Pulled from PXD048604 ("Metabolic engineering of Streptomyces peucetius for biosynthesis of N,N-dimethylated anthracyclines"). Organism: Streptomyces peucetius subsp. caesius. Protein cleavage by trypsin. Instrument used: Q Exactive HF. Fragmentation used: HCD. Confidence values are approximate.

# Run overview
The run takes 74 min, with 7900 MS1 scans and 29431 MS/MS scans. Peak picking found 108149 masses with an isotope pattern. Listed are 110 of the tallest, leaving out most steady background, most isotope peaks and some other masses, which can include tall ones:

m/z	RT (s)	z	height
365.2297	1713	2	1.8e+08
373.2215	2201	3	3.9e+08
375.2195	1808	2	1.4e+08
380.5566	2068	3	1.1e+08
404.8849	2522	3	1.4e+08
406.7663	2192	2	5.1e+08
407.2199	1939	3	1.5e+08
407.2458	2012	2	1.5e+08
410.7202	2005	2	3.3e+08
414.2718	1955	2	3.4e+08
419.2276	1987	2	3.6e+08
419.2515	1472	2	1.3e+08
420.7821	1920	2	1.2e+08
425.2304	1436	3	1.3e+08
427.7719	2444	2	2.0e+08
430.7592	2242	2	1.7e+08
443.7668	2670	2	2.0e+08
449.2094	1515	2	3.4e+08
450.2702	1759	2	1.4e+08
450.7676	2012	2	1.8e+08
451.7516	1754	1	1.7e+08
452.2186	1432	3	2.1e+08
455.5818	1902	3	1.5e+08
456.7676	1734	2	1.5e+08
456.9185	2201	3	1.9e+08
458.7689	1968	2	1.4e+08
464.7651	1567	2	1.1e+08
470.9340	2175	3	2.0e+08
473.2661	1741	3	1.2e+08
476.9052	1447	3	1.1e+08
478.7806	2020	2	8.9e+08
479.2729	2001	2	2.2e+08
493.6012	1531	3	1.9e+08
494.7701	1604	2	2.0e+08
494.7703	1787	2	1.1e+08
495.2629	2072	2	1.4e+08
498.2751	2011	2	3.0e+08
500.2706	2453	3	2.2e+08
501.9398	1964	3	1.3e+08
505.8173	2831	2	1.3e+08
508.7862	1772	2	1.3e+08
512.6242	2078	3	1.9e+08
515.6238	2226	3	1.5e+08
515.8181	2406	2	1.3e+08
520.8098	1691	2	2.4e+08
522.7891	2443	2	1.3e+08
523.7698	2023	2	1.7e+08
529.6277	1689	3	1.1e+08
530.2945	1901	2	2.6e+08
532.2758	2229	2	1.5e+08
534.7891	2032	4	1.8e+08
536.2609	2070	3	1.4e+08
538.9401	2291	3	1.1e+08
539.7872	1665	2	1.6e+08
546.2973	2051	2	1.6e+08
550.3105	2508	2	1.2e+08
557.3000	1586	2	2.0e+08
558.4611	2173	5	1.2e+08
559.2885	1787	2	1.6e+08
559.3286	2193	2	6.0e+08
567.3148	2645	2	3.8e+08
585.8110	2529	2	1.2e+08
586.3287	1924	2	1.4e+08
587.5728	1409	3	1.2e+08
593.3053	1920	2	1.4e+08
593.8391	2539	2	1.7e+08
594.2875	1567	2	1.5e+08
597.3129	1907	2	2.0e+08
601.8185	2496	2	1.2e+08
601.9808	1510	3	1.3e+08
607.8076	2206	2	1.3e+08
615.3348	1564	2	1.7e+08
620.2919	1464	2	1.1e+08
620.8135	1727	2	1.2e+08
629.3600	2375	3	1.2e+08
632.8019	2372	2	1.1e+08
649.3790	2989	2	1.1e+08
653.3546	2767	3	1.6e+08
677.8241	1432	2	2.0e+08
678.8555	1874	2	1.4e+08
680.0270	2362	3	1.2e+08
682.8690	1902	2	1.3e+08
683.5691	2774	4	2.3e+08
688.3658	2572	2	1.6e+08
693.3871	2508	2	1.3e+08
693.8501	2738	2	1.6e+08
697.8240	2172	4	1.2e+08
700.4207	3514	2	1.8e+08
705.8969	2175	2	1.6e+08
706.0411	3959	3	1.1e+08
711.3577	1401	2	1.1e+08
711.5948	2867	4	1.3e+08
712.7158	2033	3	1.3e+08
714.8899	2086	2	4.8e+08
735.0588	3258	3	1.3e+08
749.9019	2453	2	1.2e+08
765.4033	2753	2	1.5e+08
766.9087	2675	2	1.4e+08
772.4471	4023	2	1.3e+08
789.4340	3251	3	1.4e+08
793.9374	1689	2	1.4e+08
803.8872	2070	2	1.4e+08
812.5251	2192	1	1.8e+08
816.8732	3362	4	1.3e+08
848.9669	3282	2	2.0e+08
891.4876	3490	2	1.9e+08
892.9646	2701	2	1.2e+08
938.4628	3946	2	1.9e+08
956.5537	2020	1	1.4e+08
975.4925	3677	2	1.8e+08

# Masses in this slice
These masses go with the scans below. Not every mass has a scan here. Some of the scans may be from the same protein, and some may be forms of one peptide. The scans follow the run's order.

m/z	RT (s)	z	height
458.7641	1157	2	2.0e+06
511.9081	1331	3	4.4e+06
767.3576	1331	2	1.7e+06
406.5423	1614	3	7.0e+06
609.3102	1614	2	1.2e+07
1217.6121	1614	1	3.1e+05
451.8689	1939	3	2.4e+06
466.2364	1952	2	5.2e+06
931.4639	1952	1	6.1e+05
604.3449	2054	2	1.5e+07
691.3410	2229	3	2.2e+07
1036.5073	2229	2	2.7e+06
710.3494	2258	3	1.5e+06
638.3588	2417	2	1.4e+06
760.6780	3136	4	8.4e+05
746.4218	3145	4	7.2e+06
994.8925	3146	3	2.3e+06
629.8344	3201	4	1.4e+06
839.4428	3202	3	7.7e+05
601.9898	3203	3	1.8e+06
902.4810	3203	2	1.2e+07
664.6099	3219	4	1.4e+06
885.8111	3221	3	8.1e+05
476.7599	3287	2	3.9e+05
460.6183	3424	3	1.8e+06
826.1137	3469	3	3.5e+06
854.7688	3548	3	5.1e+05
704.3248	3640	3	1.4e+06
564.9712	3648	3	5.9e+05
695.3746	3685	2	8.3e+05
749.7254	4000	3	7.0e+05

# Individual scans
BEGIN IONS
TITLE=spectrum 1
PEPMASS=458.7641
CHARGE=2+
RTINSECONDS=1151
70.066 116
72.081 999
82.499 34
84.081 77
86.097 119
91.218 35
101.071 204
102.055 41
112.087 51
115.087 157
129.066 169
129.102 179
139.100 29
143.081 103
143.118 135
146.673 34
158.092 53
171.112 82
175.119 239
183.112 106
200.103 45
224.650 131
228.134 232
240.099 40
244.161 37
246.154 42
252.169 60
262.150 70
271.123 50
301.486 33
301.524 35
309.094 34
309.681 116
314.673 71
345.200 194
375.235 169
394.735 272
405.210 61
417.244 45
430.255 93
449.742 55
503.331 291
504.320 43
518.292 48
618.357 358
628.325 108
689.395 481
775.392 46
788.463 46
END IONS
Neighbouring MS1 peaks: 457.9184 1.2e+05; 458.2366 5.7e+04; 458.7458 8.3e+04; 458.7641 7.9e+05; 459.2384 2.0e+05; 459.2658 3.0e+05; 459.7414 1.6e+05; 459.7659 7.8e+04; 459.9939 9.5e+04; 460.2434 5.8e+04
Putative peptide: GAVADKLSR
Estimated confidence: 99%
From: Dihydrolipoamide acetyltransferase component of pyruvate dehydrogenase complex (OGH68_18890, A0ABY6I8J4)
Explained peaks: {"72.081": "Imm-V", "84.081": "Imm-K-NH3", "86.097": "Imm-L/I", "101.071": "a2", "112.087": "Imm-R-NH3", "129.066": "b2", "143.118": "internal AV-CO", "158.092": "y1-NH3", "171.112": "internal AV", "175.119": "y1", "228.134": "b3", "252.169": "y4++", "262.150": "y2", "309.681": "y5++", "345.200": "y6++", "375.235": "y3", "394.735": "y7++", "430.255": "y8++", "503.331": "y4", "618.357": "y5", "689.395": "y6", "788.463": "y7"}

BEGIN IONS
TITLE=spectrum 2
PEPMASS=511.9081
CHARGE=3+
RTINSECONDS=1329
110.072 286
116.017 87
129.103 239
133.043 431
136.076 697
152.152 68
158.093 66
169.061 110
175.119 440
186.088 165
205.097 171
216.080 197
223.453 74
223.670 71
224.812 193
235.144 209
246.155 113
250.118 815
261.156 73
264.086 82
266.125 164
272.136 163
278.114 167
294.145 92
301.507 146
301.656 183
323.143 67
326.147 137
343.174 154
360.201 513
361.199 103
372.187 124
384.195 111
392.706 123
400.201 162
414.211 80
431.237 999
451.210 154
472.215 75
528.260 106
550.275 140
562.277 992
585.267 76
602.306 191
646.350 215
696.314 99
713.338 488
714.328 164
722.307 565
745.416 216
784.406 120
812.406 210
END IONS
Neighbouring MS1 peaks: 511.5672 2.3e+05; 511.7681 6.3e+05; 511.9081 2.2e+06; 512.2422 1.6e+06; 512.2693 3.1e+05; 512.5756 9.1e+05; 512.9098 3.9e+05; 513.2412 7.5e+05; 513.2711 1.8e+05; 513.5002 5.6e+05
Putative peptide: YVHQGQVC[Carbamidomethyl]MAANR
Estimated confidence: 99%
From: Aldehyde dehydrogenase family protein (OGH68_20345, A0ABY6I9A5)
Explained peaks: {"110.072": "Imm-H", "133.043": "Imm-C(cam)", "136.076": "Imm-Y", "158.093": "y1-NH3", "175.119": "y1", "186.088": "internal QG", "235.144": "a2", "266.125": "internal HQ", "272.136": "y2-NH3", "343.174": "y3-NH3", "360.201": "y3", "400.201": "b3", "414.211": "y4-NH3", "431.237": "y4", "528.260": "b4", "562.277": "y5", "696.314": "b6-NH3", "713.338": "b6", "722.307": "y6", "784.406": "a7", "812.406": "b7"}

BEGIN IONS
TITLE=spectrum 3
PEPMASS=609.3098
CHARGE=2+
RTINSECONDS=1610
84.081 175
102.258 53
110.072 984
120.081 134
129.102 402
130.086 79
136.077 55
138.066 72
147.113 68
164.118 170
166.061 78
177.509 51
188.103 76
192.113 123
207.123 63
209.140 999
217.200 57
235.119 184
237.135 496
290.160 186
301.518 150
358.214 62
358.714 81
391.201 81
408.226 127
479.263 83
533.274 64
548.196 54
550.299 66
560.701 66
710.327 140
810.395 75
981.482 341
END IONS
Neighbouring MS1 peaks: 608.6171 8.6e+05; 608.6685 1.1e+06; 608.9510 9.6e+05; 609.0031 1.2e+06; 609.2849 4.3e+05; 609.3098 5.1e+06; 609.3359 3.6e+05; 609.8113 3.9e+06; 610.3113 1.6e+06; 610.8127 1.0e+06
Putative peptide: HVATVC[Carbamidomethyl]AANFK
Estimated confidence: 99%
From: Aldehyde dehydrogenase family protein (OGH68_20345, A0ABY6I9A5)
Explained peaks: {"84.081": "Imm-K-NH3", "110.072": "Imm-H", "120.081": "Imm-F", "129.102": "y1-H2O", "130.086": "y1-NH3", "147.113": "y1", "209.140": "a2", "237.135": "b2", "290.160": "b3-H2O", "408.226": "y3", "479.263": "y4", "533.274": "y5-NH3", "550.299": "y5", "710.327": "y6", "810.395": "b8", "981.482": "y9"}

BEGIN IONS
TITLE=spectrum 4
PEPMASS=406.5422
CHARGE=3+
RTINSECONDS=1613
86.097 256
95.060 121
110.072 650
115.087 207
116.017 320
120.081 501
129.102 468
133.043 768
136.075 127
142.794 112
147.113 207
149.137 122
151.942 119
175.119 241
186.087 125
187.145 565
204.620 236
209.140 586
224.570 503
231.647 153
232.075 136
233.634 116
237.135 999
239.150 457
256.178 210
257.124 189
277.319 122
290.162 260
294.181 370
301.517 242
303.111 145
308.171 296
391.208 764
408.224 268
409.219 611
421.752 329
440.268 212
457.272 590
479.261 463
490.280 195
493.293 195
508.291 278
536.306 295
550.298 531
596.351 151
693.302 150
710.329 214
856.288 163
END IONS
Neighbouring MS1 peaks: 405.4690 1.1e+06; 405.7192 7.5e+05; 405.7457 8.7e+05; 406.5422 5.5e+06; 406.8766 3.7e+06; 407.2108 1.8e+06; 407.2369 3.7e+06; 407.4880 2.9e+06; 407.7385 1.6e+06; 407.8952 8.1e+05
The same neutral mass as scan 3, in a different charge state and at about the same time. Shared peaks include scan 3's b2, y1, y3, y4, y5 and y6.
Putative peptide: HVATVC[Carbamidomethyl]AANFK
Estimated confidence: 99%
From: Aldehyde dehydrogenase family protein (OGH68_20345, A0ABY6I9A5)
Explained peaks: {"110.072": "Imm-H", "120.081": "Imm-F", "129.102": "y1-H2O", "133.043": "Imm-C(cam)", "147.113": "y1", "186.087": "internal AN", "209.140": "a2", "232.075": "internal C[Carbamidomethyl]A", "237.135": "b2", "257.124": "internal AAN", "290.162": "b3-H2O", "294.181": "y2", "303.111": "internal C[Carbamidomethyl]AA", "308.171": "b3", "391.208": "b4-H2O", "408.224": "y3", "409.219": "b4", "479.261": "y4", "490.280": "b5-H2O", "508.291": "b5", "550.298": "y5", "693.302": "y6-NH3", "710.329": "y6"}

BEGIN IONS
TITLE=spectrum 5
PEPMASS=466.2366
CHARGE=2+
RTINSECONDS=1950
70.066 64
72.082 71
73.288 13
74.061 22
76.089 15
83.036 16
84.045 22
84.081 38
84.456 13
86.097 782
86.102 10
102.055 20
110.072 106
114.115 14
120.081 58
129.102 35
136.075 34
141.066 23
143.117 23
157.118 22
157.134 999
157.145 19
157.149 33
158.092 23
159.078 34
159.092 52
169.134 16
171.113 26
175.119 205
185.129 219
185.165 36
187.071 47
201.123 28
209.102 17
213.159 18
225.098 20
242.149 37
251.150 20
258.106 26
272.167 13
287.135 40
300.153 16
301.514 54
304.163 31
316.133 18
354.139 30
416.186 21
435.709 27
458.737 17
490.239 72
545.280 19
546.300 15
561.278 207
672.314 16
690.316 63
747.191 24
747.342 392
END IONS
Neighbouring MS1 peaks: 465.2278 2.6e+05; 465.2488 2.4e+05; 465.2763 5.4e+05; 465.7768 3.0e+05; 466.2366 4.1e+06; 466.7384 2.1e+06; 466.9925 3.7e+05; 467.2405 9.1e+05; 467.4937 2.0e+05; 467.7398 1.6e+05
Putative peptide: ALGEAWER
Estimated confidence: 99%
From: Nicotinate-nucleotide--dimethylbenzimidazole phosphoribosyltransferase (cobT, A0ABY6I4E2)
Explained peaks: {"84.045": "Imm-E-H2O", "86.097": "Imm-L/I", "102.055": "Imm-E", "143.117": "internal LG-CO", "157.134": "a2", "158.092": "y1-NH3", "159.078": "internal GE-CO", "159.092": "Imm-W", "171.113": "internal LG", "175.119": "y1", "185.129": "b2", "187.071": "internal GE", "242.149": "b3", "287.135": "y2-NH3", "300.153": "internal LGE", "304.163": "y2", "490.239": "y3", "561.278": "y4", "672.314": "y5-H2O", "690.316": "y5", "747.342": "y6"}

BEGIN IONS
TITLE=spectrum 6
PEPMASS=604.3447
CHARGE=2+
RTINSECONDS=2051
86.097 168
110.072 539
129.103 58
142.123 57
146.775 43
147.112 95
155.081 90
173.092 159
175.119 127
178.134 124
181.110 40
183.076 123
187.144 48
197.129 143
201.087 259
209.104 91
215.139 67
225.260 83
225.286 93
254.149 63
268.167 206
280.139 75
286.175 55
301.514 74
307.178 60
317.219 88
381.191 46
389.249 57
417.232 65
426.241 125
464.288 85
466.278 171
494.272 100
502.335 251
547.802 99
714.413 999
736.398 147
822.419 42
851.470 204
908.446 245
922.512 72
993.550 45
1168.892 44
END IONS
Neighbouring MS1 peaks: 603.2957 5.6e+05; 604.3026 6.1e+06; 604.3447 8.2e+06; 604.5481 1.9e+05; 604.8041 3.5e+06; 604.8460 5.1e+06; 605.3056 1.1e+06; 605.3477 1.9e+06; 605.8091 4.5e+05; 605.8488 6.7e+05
Putative peptide: LTAAHPDLTLR
Estimated confidence: 99%
Explained peaks: {"86.097": "Imm-L/I", "110.072": "Imm-H", "155.081": "internal TA-H2O", "173.092": "internal TA", "175.119": "y1", "181.110": "internal AH-CO", "187.144": "a2", "197.129": "b2-H2O", "209.104": "internal AH", "215.139": "b2", "268.167": "b3-H2O", "280.139": "internal AAH", "286.175": "b3", "381.191": "internal TAAH", "389.249": "y3", "417.232": "y7-H2O++", "426.241": "y7++", "466.278": "a5", "494.272": "b5", "502.335": "y4", "547.802": "y10++", "714.413": "y6", "851.470": "y7", "922.512": "y8", "993.550": "y9"}
Looks chimeric with: EAVGDGSQFGIK (2+), giving y1 147.112, b2 201.087, y3 317.219, y4 464.288, y7 736.398, y9 908.446

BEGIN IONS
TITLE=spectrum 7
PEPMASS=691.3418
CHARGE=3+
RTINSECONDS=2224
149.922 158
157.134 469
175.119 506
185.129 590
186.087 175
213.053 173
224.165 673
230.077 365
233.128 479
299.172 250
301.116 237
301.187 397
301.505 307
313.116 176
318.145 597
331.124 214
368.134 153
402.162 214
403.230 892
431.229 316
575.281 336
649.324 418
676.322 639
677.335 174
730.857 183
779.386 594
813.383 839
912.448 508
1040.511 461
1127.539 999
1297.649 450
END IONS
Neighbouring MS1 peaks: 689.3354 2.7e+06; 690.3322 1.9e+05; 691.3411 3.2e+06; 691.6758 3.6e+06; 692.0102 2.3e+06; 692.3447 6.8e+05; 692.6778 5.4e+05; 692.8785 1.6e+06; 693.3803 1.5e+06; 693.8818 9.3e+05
Putative peptide: IANDTPYGLSGAVHTGDVER
Estimated confidence: 99%
From: Aldehyde dehydrogenase family protein (OGH68_20345, A0ABY6I9A5)
Explained peaks: {"157.134": "a2", "175.119": "y1", "185.129": "b2", "186.087": "internal AN", "230.077": "internal ND", "299.172": "b3", "301.116": "internal AND", "313.116": "internal NDT-H2O", "318.145": "internal PYG", "331.124": "internal NDT", "402.162": "internal ANDT", "403.230": "y3", "431.229": "internal PYGL", "575.281": "y5", "649.324": "y13++", "676.322": "y6", "730.857": "y14++", "779.386": "y15++", "813.383": "y7", "912.448": "y8", "1040.511": "y10", "1127.539": "y11", "1297.649": "y13"}

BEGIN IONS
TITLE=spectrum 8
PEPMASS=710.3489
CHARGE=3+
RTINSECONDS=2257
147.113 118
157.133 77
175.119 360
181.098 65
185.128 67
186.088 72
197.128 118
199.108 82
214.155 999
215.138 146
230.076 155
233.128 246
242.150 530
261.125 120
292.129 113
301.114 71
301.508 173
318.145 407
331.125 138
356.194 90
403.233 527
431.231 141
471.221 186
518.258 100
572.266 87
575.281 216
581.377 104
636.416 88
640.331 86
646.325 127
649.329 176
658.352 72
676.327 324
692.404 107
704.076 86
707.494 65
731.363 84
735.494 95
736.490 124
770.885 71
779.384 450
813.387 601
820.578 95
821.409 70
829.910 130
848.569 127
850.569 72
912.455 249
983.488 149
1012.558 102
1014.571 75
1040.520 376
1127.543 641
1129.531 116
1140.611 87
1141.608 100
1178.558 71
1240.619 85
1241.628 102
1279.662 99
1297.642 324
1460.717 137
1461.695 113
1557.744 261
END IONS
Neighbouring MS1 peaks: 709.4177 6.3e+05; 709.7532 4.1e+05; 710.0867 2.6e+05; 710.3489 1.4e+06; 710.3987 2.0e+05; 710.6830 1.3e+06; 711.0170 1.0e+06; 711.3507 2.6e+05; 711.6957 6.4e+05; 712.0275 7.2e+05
Compared with scan 7, this peptide measures about 57.02 Da heavier. Shared peaks include scan 7's y6, y7, y8, y10, y11, y13, y13++ and y15++. Moved by the same mass: scan 7's b2 to 242.150, b3 to 356.194.
Putative peptide: [Carbamidomethyl]-IANDTPYGLSGAVHTGDVER
Estimated confidence: 70%
From: Aldehyde dehydrogenase family protein (OGH68_20345, A0ABY6I9A5), if the peptide is right
Explained peaks: {"175.119": "y1", "181.098": "internal TP-H2O", "186.088": "internal AN", "199.108": "internal TP", "214.155": "a2", "230.076": "internal ND", "233.128": "internal PY-CO", "242.150": "b2", "261.125": "internal PY", "301.114": "internal AND", "318.145": "internal PYG", "331.125": "internal NDT", "356.194": "b3", "403.233": "y3", "431.231": "internal PYGL", "471.221": "b4", "518.258": "y4", "572.266": "b5", "575.281": "y5", "640.331": "y13-H2O++", "649.329": "y13++", "676.327": "y6", "779.384": "y15++", "813.387": "y7", "829.910": "y16++", "912.455": "y8", "983.488": "y9", "1040.520": "y10", "1127.543": "y11", "1129.531": "b11-NH3", "1240.619": "y12", "1241.628": "y12 M+1", "1297.642": "y13", "1460.717": "y14"}

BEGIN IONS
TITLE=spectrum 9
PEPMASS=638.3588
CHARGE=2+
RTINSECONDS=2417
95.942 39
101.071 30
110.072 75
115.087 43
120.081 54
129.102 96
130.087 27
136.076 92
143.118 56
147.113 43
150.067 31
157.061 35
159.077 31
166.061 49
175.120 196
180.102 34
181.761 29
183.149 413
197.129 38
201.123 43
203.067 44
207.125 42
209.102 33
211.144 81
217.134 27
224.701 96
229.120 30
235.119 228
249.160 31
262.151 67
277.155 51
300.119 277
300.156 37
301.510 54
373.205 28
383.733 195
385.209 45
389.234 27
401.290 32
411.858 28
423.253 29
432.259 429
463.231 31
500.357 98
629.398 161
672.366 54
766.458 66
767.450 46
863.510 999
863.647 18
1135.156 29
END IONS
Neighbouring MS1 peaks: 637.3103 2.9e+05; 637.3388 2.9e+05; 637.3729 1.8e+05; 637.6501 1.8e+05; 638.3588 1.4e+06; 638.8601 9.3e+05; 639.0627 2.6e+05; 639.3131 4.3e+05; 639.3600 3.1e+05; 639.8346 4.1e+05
Putative peptide: SDPIPHEVLLR
Estimated confidence: 99%
From: Nicotinate-nucleotide--dimethylbenzimidazole phosphoribosyltransferase (cobT, A0ABY6I4E2)
Explained peaks: {"110.072": "Imm-H", "175.120": "y1", "183.149": "internal PI-CO", "201.123": "internal EV-CO", "203.067": "b2", "207.125": "internal PH-CO", "211.144": "internal PI", "229.120": "internal EV", "235.119": "internal PH", "300.119": "b3", "383.733": "y6++", "401.290": "y3", "423.253": "y7-H2O++", "432.259": "y7++", "463.231": "internal PHEV", "500.357": "y4", "629.398": "y5", "766.458": "y6", "863.510": "y7"}

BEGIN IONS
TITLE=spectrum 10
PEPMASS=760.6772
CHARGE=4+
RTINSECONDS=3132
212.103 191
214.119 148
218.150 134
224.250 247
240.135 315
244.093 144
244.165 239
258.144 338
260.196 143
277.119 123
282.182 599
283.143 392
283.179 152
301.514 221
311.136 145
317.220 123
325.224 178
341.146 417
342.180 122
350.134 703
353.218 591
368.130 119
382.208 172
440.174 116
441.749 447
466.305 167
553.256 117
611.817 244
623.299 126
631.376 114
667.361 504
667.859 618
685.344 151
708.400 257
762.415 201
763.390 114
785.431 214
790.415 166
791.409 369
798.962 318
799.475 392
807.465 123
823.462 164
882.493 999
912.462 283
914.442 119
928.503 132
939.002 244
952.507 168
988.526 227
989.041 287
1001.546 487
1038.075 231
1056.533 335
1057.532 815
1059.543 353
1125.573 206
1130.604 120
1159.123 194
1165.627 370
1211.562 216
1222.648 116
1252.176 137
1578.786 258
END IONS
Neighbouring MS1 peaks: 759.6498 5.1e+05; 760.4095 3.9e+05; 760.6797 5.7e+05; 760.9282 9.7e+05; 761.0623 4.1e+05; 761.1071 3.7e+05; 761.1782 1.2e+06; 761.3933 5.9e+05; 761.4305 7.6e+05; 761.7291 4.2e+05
Putative peptide: SVAPALALGNAVVLK[Carbamidomethyl]PHQNTPIC[Carbamidomethyl]GGSLVAK
Estimated confidence: 25%
Could also be: SVAPALALGNAVVLKPH[Carbamidomethyl]QNTPIC[Carbamidomethyl]GGSLVAK (10%)
Same sequence; the site is what is uncertain.
From: Aldehyde dehydrogenase family protein (OGH68_20345, A0ABY6I9A5), if the peptide is right
Explained peaks for the leading candidate: {"218.150": "y2", "240.135": "b3-H2O", "258.144": "b3", "317.220": "y3", "631.376": "y7", "791.409": "y8", "939.002": "y17++", "988.526": "y18++", "1001.546": "y10", "1038.075": "y19++", "1130.604": "y21++", "1159.123": "y22++", "1578.786": "y15"}

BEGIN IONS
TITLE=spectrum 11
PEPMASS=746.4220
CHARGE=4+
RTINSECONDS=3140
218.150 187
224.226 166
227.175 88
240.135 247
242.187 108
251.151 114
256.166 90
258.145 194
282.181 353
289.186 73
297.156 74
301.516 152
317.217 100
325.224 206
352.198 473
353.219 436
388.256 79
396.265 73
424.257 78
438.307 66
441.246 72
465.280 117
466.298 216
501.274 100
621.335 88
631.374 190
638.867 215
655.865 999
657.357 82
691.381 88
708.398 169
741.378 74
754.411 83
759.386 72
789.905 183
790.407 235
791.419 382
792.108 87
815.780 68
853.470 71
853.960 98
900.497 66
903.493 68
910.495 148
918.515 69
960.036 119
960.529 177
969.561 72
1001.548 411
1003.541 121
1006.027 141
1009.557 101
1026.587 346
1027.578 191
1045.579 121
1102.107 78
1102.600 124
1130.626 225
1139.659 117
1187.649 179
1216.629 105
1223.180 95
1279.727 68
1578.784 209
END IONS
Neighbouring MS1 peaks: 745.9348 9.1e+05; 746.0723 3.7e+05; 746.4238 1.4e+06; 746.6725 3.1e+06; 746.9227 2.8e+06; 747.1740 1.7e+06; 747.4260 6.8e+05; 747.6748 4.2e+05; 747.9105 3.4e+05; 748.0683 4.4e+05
Putative peptide: SVAPALALGNAVVLKPHQNTPIC[Carbamidomethyl]GGSLVAK
Estimated confidence: 99%
From: Aldehyde dehydrogenase family protein (OGH68_20345, A0ABY6I9A5)
Explained peaks: {"218.150": "y2", "240.135": "b3-H2O", "256.166": "internal ALA", "258.145": "b3", "282.181": "internal PAL", "317.217": "y3", "353.219": "internal APAL", "438.307": "internal VLKP", "501.274": "y10++", "631.374": "y7", "741.378": "y14++", "789.905": "y15++", "790.407": "y15++ M+1", "791.419": "y8", "853.960": "y16++", "910.495": "y17++", "960.036": "y18++", "1001.548": "y10", "1009.557": "y19++", "1102.107": "y21++", "1102.600": "y11", "1130.626": "y22++", "1216.629": "y12", "1578.784": "y15"}
Looks chimeric with: TLHLGPEELLVAAK (2+), giving y3 289.186, b3 352.198, y4 388.256, b4 465.280, y9 969.561, y10 1026.587, y11 1139.659

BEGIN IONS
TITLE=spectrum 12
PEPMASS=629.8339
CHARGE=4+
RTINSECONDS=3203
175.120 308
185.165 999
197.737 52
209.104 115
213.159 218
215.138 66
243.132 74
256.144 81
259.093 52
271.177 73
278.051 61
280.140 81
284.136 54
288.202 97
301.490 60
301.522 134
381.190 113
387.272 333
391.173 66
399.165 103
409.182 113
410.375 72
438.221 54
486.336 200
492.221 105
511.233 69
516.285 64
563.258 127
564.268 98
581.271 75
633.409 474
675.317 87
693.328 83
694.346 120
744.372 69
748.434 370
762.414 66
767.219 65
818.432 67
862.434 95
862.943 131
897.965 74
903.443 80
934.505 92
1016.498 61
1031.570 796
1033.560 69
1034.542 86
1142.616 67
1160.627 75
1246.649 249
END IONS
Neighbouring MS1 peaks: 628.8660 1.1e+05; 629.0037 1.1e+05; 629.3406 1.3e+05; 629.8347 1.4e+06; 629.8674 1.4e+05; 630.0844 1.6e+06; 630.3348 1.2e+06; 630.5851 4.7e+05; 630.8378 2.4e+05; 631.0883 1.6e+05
Putative peptide: VLEAAHTAPSVGHSQPWDFVVIR
Estimated confidence: 99%
From: Nicotinate-nucleotide--dimethylbenzimidazole phosphoribosyltransferase (cobT, A0ABY6I4E2)
Explained peaks: {"175.120": "y1", "185.165": "a2", "209.104": "internal AH", "213.159": "b2", "215.138": "internal LE-CO", "243.132": "internal LE", "256.144": "internal PW-CO", "271.177": "y2-NH3", "280.140": "internal AAH", "284.136": "internal PW", "288.202": "y2", "381.190": "internal AAHT", "387.272": "y3", "399.165": "internal PWD", "409.182": "internal EAAH", "486.336": "y4", "516.285": "y8++", "633.409": "y5", "744.372": "internal PWDFVV", "748.434": "y6", "862.434": "y15++", "862.943": "y15++ M+1", "897.965": "y16++", "934.505": "y7", "1031.570": "y8", "1142.616": "y9-NH3", "1246.649": "y10"}

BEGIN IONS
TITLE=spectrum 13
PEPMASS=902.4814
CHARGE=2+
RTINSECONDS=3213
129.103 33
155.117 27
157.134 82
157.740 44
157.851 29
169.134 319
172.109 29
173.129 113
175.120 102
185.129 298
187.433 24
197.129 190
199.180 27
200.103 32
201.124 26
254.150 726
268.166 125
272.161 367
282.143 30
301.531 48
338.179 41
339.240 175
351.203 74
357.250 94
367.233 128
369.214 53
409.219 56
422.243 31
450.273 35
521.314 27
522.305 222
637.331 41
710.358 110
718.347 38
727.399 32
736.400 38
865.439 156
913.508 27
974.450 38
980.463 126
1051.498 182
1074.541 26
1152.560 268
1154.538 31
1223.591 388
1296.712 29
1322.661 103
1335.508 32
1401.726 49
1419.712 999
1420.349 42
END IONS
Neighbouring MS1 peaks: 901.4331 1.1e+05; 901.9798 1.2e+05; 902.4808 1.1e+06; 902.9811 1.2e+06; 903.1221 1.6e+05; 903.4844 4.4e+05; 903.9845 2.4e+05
Putative peptide: LASIPVATADEVDLAYR
Estimated confidence: 99%
From: Aldehyde dehydrogenase family protein (OGH68_20345, A0ABY6I9A5)
Explained peaks: {"157.134": "a2", "169.134": "internal PV-CO", "173.129": "internal SI-CO", "175.120": "y1", "185.129": "b2", "197.129": "internal PV", "201.124": "internal SI", "254.150": "b3-H2O", "268.166": "internal PVA", "272.161": "b3", "338.179": "y2", "367.233": "b4-H2O", "369.214": "internal ASIP", "409.219": "y3", "522.305": "y4", "637.331": "y5", "710.358": "y13++", "736.400": "y6", "865.439": "y7", "980.463": "y8", "1051.498": "y9", "1152.560": "y10", "1223.591": "y11", "1322.661": "y12", "1419.712": "y13"}

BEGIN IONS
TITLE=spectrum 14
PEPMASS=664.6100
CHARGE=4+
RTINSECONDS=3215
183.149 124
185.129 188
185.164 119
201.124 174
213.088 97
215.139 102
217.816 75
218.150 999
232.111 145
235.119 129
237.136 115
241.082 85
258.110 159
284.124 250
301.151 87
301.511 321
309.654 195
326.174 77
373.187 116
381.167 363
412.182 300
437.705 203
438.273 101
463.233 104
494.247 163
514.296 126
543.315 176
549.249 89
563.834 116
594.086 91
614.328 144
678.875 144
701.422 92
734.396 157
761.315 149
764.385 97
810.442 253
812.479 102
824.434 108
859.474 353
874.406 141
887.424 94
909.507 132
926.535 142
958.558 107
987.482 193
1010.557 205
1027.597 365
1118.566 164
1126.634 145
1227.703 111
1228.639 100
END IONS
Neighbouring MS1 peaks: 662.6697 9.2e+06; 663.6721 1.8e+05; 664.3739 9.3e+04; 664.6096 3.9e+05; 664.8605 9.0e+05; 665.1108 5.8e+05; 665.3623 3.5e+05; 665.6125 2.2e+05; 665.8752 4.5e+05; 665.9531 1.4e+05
Putative peptide: ALPGEQPHDLLQETVTNIRPLDAK
Estimated confidence: 90%
From: Nicotinate-nucleotide--dimethylbenzimidazole phosphoribosyltransferase (cobT, A0ABY6I4E2)
Explained peaks: {"185.129": "b2", "201.124": "y2-NH3", "218.150": "y2", "284.124": "internal PGE", "412.182": "internal PGEQ", "463.233": "internal PHDL", "514.296": "y9++", "543.315": "y5", "563.834": "y10++", "678.875": "y12++", "734.396": "y13-NH3++", "824.434": "y22+++", "909.507": "y8-NH3", "926.535": "y8", "1010.557": "y9-NH3", "1027.597": "y9", "1227.703": "y11"}

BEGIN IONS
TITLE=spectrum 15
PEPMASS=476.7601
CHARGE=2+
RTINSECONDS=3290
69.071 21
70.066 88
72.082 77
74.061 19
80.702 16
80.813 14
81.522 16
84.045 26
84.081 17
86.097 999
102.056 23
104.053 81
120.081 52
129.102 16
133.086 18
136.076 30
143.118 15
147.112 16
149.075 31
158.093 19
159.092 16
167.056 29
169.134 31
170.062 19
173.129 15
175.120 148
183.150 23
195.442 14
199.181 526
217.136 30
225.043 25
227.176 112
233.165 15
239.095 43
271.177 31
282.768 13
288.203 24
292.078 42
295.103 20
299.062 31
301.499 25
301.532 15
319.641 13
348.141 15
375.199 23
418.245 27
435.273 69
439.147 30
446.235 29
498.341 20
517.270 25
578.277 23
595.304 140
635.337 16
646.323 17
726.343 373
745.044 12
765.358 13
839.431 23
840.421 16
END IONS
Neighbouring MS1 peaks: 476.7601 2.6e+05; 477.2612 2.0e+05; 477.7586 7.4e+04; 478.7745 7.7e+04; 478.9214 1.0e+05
Putative peptide: LIMC[Carbamidomethyl]FLR
Estimated confidence: 99%
From: Adenine deaminase (OGH68_11535, A0ABY6I7V2)
Explained peaks: {"86.097": "Imm-L/I", "104.053": "Imm-M", "120.081": "Imm-F", "158.093": "y1-NH3", "175.120": "y1", "199.181": "a2", "227.176": "b2", "271.177": "y2-NH3", "288.203": "y2", "292.078": "internal MC[Carbamidomethyl]", "418.245": "y3-NH3", "435.273": "y3", "439.147": "internal MC[Carbamidomethyl]F", "578.277": "y4-NH3", "595.304": "y4", "726.343": "y5", "839.431": "y6"}

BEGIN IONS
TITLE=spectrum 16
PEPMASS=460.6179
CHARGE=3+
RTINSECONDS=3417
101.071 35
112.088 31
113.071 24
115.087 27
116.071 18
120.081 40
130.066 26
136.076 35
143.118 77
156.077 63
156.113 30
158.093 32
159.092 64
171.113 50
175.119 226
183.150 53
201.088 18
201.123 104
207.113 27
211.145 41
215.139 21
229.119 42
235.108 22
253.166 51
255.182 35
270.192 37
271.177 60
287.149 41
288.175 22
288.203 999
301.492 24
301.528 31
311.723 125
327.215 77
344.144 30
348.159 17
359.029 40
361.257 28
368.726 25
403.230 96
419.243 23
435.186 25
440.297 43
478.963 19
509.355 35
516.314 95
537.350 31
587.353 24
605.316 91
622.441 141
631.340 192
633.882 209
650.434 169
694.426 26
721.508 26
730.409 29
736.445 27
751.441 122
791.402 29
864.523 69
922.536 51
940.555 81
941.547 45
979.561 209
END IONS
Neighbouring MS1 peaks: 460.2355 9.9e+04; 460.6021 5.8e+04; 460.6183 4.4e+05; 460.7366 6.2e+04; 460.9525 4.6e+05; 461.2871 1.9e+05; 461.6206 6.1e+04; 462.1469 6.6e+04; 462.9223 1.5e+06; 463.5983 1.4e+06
Putative peptide: LGLRPLVDLDLR
Estimated confidence: 99%
From: Nicotinate-nucleotide--dimethylbenzimidazole phosphoribosyltransferase (cobT, A0ABY6I4E2)
Explained peaks: {"112.088": "Imm-R-NH3", "143.118": "a2", "158.093": "y1-NH3", "171.113": "b2", "175.119": "y1", "183.150": "internal PL-CO", "201.123": "internal DL-CO", "211.145": "internal PL", "229.119": "internal DL", "270.192": "y2-H2O", "271.177": "y2-NH3", "288.203": "y2", "327.215": "internal GLR", "344.144": "internal DLD", "403.230": "y3", "440.297": "b4", "509.355": "a5", "516.314": "y4", "537.350": "b5", "622.441": "a6", "631.340": "y5", "633.882": "y11++", "650.434": "b6", "730.409": "y6", "864.523": "b8", "922.536": "y8-H2O", "940.555": "y8"}

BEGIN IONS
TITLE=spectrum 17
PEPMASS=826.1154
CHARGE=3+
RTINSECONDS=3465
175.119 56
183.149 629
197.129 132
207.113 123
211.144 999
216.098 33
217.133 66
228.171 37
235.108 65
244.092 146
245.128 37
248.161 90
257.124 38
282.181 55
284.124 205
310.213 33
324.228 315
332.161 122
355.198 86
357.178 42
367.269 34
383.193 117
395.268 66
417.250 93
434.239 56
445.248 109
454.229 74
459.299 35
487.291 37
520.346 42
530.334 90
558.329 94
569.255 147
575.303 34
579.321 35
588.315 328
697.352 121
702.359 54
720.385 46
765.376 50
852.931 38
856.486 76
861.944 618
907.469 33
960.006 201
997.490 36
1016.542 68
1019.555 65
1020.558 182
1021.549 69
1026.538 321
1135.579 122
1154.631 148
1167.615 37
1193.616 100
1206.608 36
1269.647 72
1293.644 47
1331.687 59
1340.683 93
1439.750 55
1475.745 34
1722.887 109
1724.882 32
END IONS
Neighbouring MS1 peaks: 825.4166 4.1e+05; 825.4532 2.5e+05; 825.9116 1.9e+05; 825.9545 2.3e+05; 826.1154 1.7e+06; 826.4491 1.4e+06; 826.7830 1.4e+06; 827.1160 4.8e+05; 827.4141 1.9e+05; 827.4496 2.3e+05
Putative peptide: YAPLLPVPADVADKPNLNPGWTK
Estimated confidence: 99%
Explained peaks: {"207.113": "a2", "235.108": "b2", "248.161": "y2", "282.181": "internal APL", "284.124": "internal PAD", "310.213": "internal LPV", "324.228": "internal PLL", "332.161": "b3", "357.178": "internal ADVA", "383.193": "internal VPAD", "395.268": "internal APLL", "417.250": "a4", "434.239": "y3", "445.248": "b4", "454.229": "internal PADVA", "520.346": "internal PLLPV", "530.334": "a5", "558.329": "b5", "569.255": "internal PADVAD", "588.315": "y5", "702.359": "y6", "720.385": "y13++", "852.931": "y16-H2O++", "861.944": "y16++", "960.006": "y18++", "1016.542": "y19++", "1019.555": "b10-H2O", "1026.538": "y9", "1154.631": "y10", "1269.647": "y11", "1340.683": "y12", "1439.750": "y13", "1722.887": "y16"}

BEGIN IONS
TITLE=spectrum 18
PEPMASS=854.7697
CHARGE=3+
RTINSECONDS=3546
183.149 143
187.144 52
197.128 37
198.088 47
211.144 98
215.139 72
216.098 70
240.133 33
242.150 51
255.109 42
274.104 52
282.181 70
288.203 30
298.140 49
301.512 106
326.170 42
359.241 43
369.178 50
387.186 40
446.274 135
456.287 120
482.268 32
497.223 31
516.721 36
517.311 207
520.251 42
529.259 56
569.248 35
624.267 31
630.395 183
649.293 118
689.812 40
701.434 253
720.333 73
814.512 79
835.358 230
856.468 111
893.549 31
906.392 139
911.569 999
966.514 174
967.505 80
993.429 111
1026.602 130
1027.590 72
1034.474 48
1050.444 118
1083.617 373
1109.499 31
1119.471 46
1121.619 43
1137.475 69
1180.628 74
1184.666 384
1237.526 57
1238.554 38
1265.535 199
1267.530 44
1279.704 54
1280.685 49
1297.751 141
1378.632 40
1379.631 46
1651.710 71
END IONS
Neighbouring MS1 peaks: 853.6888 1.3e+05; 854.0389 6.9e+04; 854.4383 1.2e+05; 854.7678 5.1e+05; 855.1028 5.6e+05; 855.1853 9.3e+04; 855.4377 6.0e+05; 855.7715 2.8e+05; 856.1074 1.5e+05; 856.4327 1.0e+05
Putative peptide: SREFEADASGSQLTGDPLALASALR
Estimated confidence: 99%
Explained peaks: {"183.149": "internal PL-CO", "187.144": "internal LT-CO", "197.128": "internal LT-H2O", "198.088": "internal SQ-H2O", "211.144": "internal PL", "215.139": "internal LT", "216.098": "internal SQ", "242.150": "internal QL", "274.104": "internal DAS", "282.181": "internal PLA", "288.203": "y2", "326.170": "internal DPL", "359.241": "y3", "387.186": "internal LTGD", "446.274": "y4", "456.287": "y9++", "497.223": "b9++", "516.721": "b10-H2O++", "517.311": "y5", "520.251": "b4", "569.248": "b11++", "624.267": "b12-H2O++", "630.395": "y6", "649.293": "b5", "689.812": "b13++", "701.434": "y7", "720.333": "b6", "814.512": "y8", "835.358": "b7", "893.549": "y9-H2O", "906.392": "b8", "911.569": "y9", "993.429": "b9", "1026.602": "y10", "1050.444": "b10", "1083.617": "y11", "1119.471": "b11-H2O", "1137.475": "b11", "1184.666": "y12", "1265.535": "b12", "1297.751": "y13", "1378.632": "b13", "1379.631": "b13 M+1", "1651.710": "b16"}

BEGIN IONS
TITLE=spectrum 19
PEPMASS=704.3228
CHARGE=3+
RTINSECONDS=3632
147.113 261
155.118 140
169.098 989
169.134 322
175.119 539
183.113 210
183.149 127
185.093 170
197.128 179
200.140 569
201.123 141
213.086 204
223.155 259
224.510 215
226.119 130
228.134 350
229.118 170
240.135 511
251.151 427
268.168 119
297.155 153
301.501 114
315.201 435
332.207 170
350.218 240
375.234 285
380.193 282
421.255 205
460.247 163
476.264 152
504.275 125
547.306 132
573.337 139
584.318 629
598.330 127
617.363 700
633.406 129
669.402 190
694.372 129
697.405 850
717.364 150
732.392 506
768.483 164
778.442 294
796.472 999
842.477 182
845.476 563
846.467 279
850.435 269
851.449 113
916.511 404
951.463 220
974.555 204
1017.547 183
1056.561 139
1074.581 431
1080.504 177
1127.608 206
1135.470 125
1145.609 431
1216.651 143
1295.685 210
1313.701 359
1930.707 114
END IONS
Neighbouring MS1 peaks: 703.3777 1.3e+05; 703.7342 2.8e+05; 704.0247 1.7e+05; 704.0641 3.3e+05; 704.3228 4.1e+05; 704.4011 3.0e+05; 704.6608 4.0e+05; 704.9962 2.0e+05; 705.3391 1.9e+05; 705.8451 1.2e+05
Putative peptide: unidentified

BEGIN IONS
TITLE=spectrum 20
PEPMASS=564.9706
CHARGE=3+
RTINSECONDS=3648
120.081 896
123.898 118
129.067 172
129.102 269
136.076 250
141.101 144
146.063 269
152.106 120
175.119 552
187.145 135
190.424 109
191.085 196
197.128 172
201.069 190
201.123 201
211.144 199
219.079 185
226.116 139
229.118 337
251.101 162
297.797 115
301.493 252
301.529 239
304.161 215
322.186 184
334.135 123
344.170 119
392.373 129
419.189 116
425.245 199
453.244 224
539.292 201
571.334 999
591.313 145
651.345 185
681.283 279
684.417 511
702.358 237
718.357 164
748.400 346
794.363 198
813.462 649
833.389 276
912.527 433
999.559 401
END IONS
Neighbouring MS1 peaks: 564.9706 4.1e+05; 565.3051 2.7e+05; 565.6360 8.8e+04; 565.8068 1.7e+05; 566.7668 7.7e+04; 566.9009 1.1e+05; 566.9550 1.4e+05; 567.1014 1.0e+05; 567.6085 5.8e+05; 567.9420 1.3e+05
Putative peptide: no peptide assigned

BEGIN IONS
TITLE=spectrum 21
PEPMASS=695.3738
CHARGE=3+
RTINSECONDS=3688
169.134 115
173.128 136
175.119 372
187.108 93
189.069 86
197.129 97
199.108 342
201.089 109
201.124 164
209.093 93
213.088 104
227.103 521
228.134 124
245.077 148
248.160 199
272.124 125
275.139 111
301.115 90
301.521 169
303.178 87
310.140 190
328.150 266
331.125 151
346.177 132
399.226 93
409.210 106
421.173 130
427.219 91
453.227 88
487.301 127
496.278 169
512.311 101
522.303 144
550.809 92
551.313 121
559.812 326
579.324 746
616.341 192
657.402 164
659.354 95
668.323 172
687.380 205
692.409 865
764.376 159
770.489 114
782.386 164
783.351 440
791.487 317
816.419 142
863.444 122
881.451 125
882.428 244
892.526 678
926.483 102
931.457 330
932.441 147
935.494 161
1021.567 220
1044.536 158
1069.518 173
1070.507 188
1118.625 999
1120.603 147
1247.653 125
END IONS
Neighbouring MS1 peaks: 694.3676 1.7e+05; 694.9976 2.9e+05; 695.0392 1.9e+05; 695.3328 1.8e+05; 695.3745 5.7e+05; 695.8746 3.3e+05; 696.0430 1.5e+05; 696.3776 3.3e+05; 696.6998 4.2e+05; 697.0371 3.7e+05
Putative peptide: IATQLVDQGLIDEAEALQR as its M+1 isotope
Estimated confidence: 90%
From: Pyruvate, phosphate dikinase (ppdK, A0ABY6I4V5)
Explained peaks: {"175.119": "y1", "303.178": "y2", "487.301": "y4", "616.341": "y5", "687.380": "y6", "816.419": "y7", "926.483": "b9", "931.457": "y8", "1021.567": "b10-H2O", "1044.536": "y9"}

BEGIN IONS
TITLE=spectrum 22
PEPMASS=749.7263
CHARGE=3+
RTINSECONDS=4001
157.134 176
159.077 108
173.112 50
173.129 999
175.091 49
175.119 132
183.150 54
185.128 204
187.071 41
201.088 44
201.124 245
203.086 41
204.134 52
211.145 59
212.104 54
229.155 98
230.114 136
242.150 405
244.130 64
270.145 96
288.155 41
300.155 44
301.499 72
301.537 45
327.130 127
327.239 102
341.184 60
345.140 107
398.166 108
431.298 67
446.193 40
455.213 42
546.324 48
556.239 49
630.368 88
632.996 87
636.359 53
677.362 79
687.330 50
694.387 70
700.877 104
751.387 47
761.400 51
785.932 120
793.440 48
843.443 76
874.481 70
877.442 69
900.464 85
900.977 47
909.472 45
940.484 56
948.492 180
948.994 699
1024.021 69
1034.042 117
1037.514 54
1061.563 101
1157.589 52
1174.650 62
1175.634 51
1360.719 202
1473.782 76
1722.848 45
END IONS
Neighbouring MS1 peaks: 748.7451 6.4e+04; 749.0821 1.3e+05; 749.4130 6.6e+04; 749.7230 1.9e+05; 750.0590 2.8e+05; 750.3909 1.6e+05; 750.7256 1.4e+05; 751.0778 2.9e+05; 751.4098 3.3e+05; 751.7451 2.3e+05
Putative peptide: SISAADTQIGELIAEAMDKVGK
Estimated confidence: 99%
Explained peaks: {"173.129": "a2", "201.124": "b2", "204.134": "y2", "212.104": "internal SAA-H2O", "230.114": "internal SAA", "270.145": "b3-H2O", "288.155": "b3", "300.155": "internal IGE", "327.130": "internal DTQ-H2O", "341.184": "b4-H2O", "345.140": "internal DTQ", "431.298": "y4", "546.324": "y5", "677.362": "y6", "843.443": "y16-NH3++", "877.442": "y8", "900.464": "y17-H2O++", "909.472": "y17++", "948.492": "y9", "1024.021": "y20++", "1061.563": "y10", "1174.650": "y11", "1360.719": "y13", "1473.782": "y14"}

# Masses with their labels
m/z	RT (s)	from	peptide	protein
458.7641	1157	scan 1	GAVADKLSR	Dihydrolipoamide acetyltransferase component of pyruvate dehydrogenase complex (A0ABY6I8J4)
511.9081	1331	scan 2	YVHQGQVC[Carbamidomethyl]MAANR	Aldehyde dehydrogenase family protein (A0ABY6I9A5)
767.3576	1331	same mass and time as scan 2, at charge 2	YVHQGQVC[Carbamidomethyl]MAANR	Aldehyde dehydrogenase family protein (A0ABY6I9A5)
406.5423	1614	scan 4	HVATVC[Carbamidomethyl]AANFK	Aldehyde dehydrogenase family protein (A0ABY6I9A5)
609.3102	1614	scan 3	HVATVC[Carbamidomethyl]AANFK	Aldehyde dehydrogenase family protein (A0ABY6I9A5)
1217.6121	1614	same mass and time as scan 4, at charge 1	HVATVC[Carbamidomethyl]AANFK	Aldehyde dehydrogenase family protein (A0ABY6I9A5)
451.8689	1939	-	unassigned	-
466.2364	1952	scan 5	ALGEAWER	cobT
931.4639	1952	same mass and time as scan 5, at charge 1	ALGEAWER	cobT
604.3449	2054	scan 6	LTAAHPDLTLR	-
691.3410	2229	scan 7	IANDTPYGLSGAVHTGDVER	Aldehyde dehydrogenase family protein (A0ABY6I9A5)
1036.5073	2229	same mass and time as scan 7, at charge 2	IANDTPYGLSGAVHTGDVER	Aldehyde dehydrogenase family protein (A0ABY6I9A5)
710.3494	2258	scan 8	[Carbamidomethyl]-IANDTPYGLSGAVHTGDVER (uncertain)	Aldehyde dehydrogenase family protein (A0ABY6I9A5), if the peptide is right
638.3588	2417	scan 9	SDPIPHEVLLR	cobT
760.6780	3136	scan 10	SVAPALALGNAVVLK[Carbamidomethyl]PHQNTPIC[Carbamidomethyl]GGSLVAK (only a guess)	Aldehyde dehydrogenase family protein (A0ABY6I9A5), if the peptide is right
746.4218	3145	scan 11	SVAPALALGNAVVLKPHQNTPIC[Carbamidomethyl]GGSLVAK	Aldehyde dehydrogenase family protein (A0ABY6I9A5)
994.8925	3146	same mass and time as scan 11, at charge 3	SVAPALALGNAVVLKPHQNTPIC[Carbamidomethyl]GGSLVAK	Aldehyde dehydrogenase family protein (A0ABY6I9A5)
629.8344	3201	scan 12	VLEAAHTAPSVGHSQPWDFVVIR	cobT
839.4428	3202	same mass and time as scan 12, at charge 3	VLEAAHTAPSVGHSQPWDFVVIR	cobT
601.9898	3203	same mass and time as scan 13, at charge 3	LASIPVATADEVDLAYR	Aldehyde dehydrogenase family protein (A0ABY6I9A5)
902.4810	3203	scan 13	LASIPVATADEVDLAYR	Aldehyde dehydrogenase family protein (A0ABY6I9A5)
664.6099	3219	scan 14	ALPGEQPHDLLQETVTNIRPLDAK	cobT
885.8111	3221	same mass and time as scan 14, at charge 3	ALPGEQPHDLLQETVTNIRPLDAK	cobT
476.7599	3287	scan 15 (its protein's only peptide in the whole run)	LIMC[Carbamidomethyl]FLR	Adenine deaminase (A0ABY6I7V2) (rests on one peptide)
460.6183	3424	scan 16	LGLRPLVDLDLR	cobT
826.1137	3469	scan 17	YAPLLPVPADVADKPNLNPGWTK	-
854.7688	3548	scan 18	SREFEADASGSQLTGDPLALASALR	-
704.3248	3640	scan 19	unassigned	-
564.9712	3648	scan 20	unassigned	-
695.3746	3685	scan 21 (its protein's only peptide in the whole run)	IATQLVDQGLIDEAEALQR as its M+1 isotope	ppdK (rests on one peptide)
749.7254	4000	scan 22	SISAADTQIGELIAEAMDKVGK	-

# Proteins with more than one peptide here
- Scans 2, 3, 4, 7, 11 and 13: 5 peptides of Aldehyde dehydrogenase family protein (OGH68_20345, A0ABY6I9A5). These scans cover residues 36-52, 163-192, 238-248, 280-292 and 401-420 of its 485 residues. Scans 8 and 10 may belong here too.
- Scans 5, 9, 12, 14 and 16: 5 peptides of Nicotinate-nucleotide--dimethylbenzimidazole phosphoribosyltransferase (cobT, A0ABY6I4E2). These scans cover residues 745-778, 934-965 and 1245-1256 of its 1291 residues.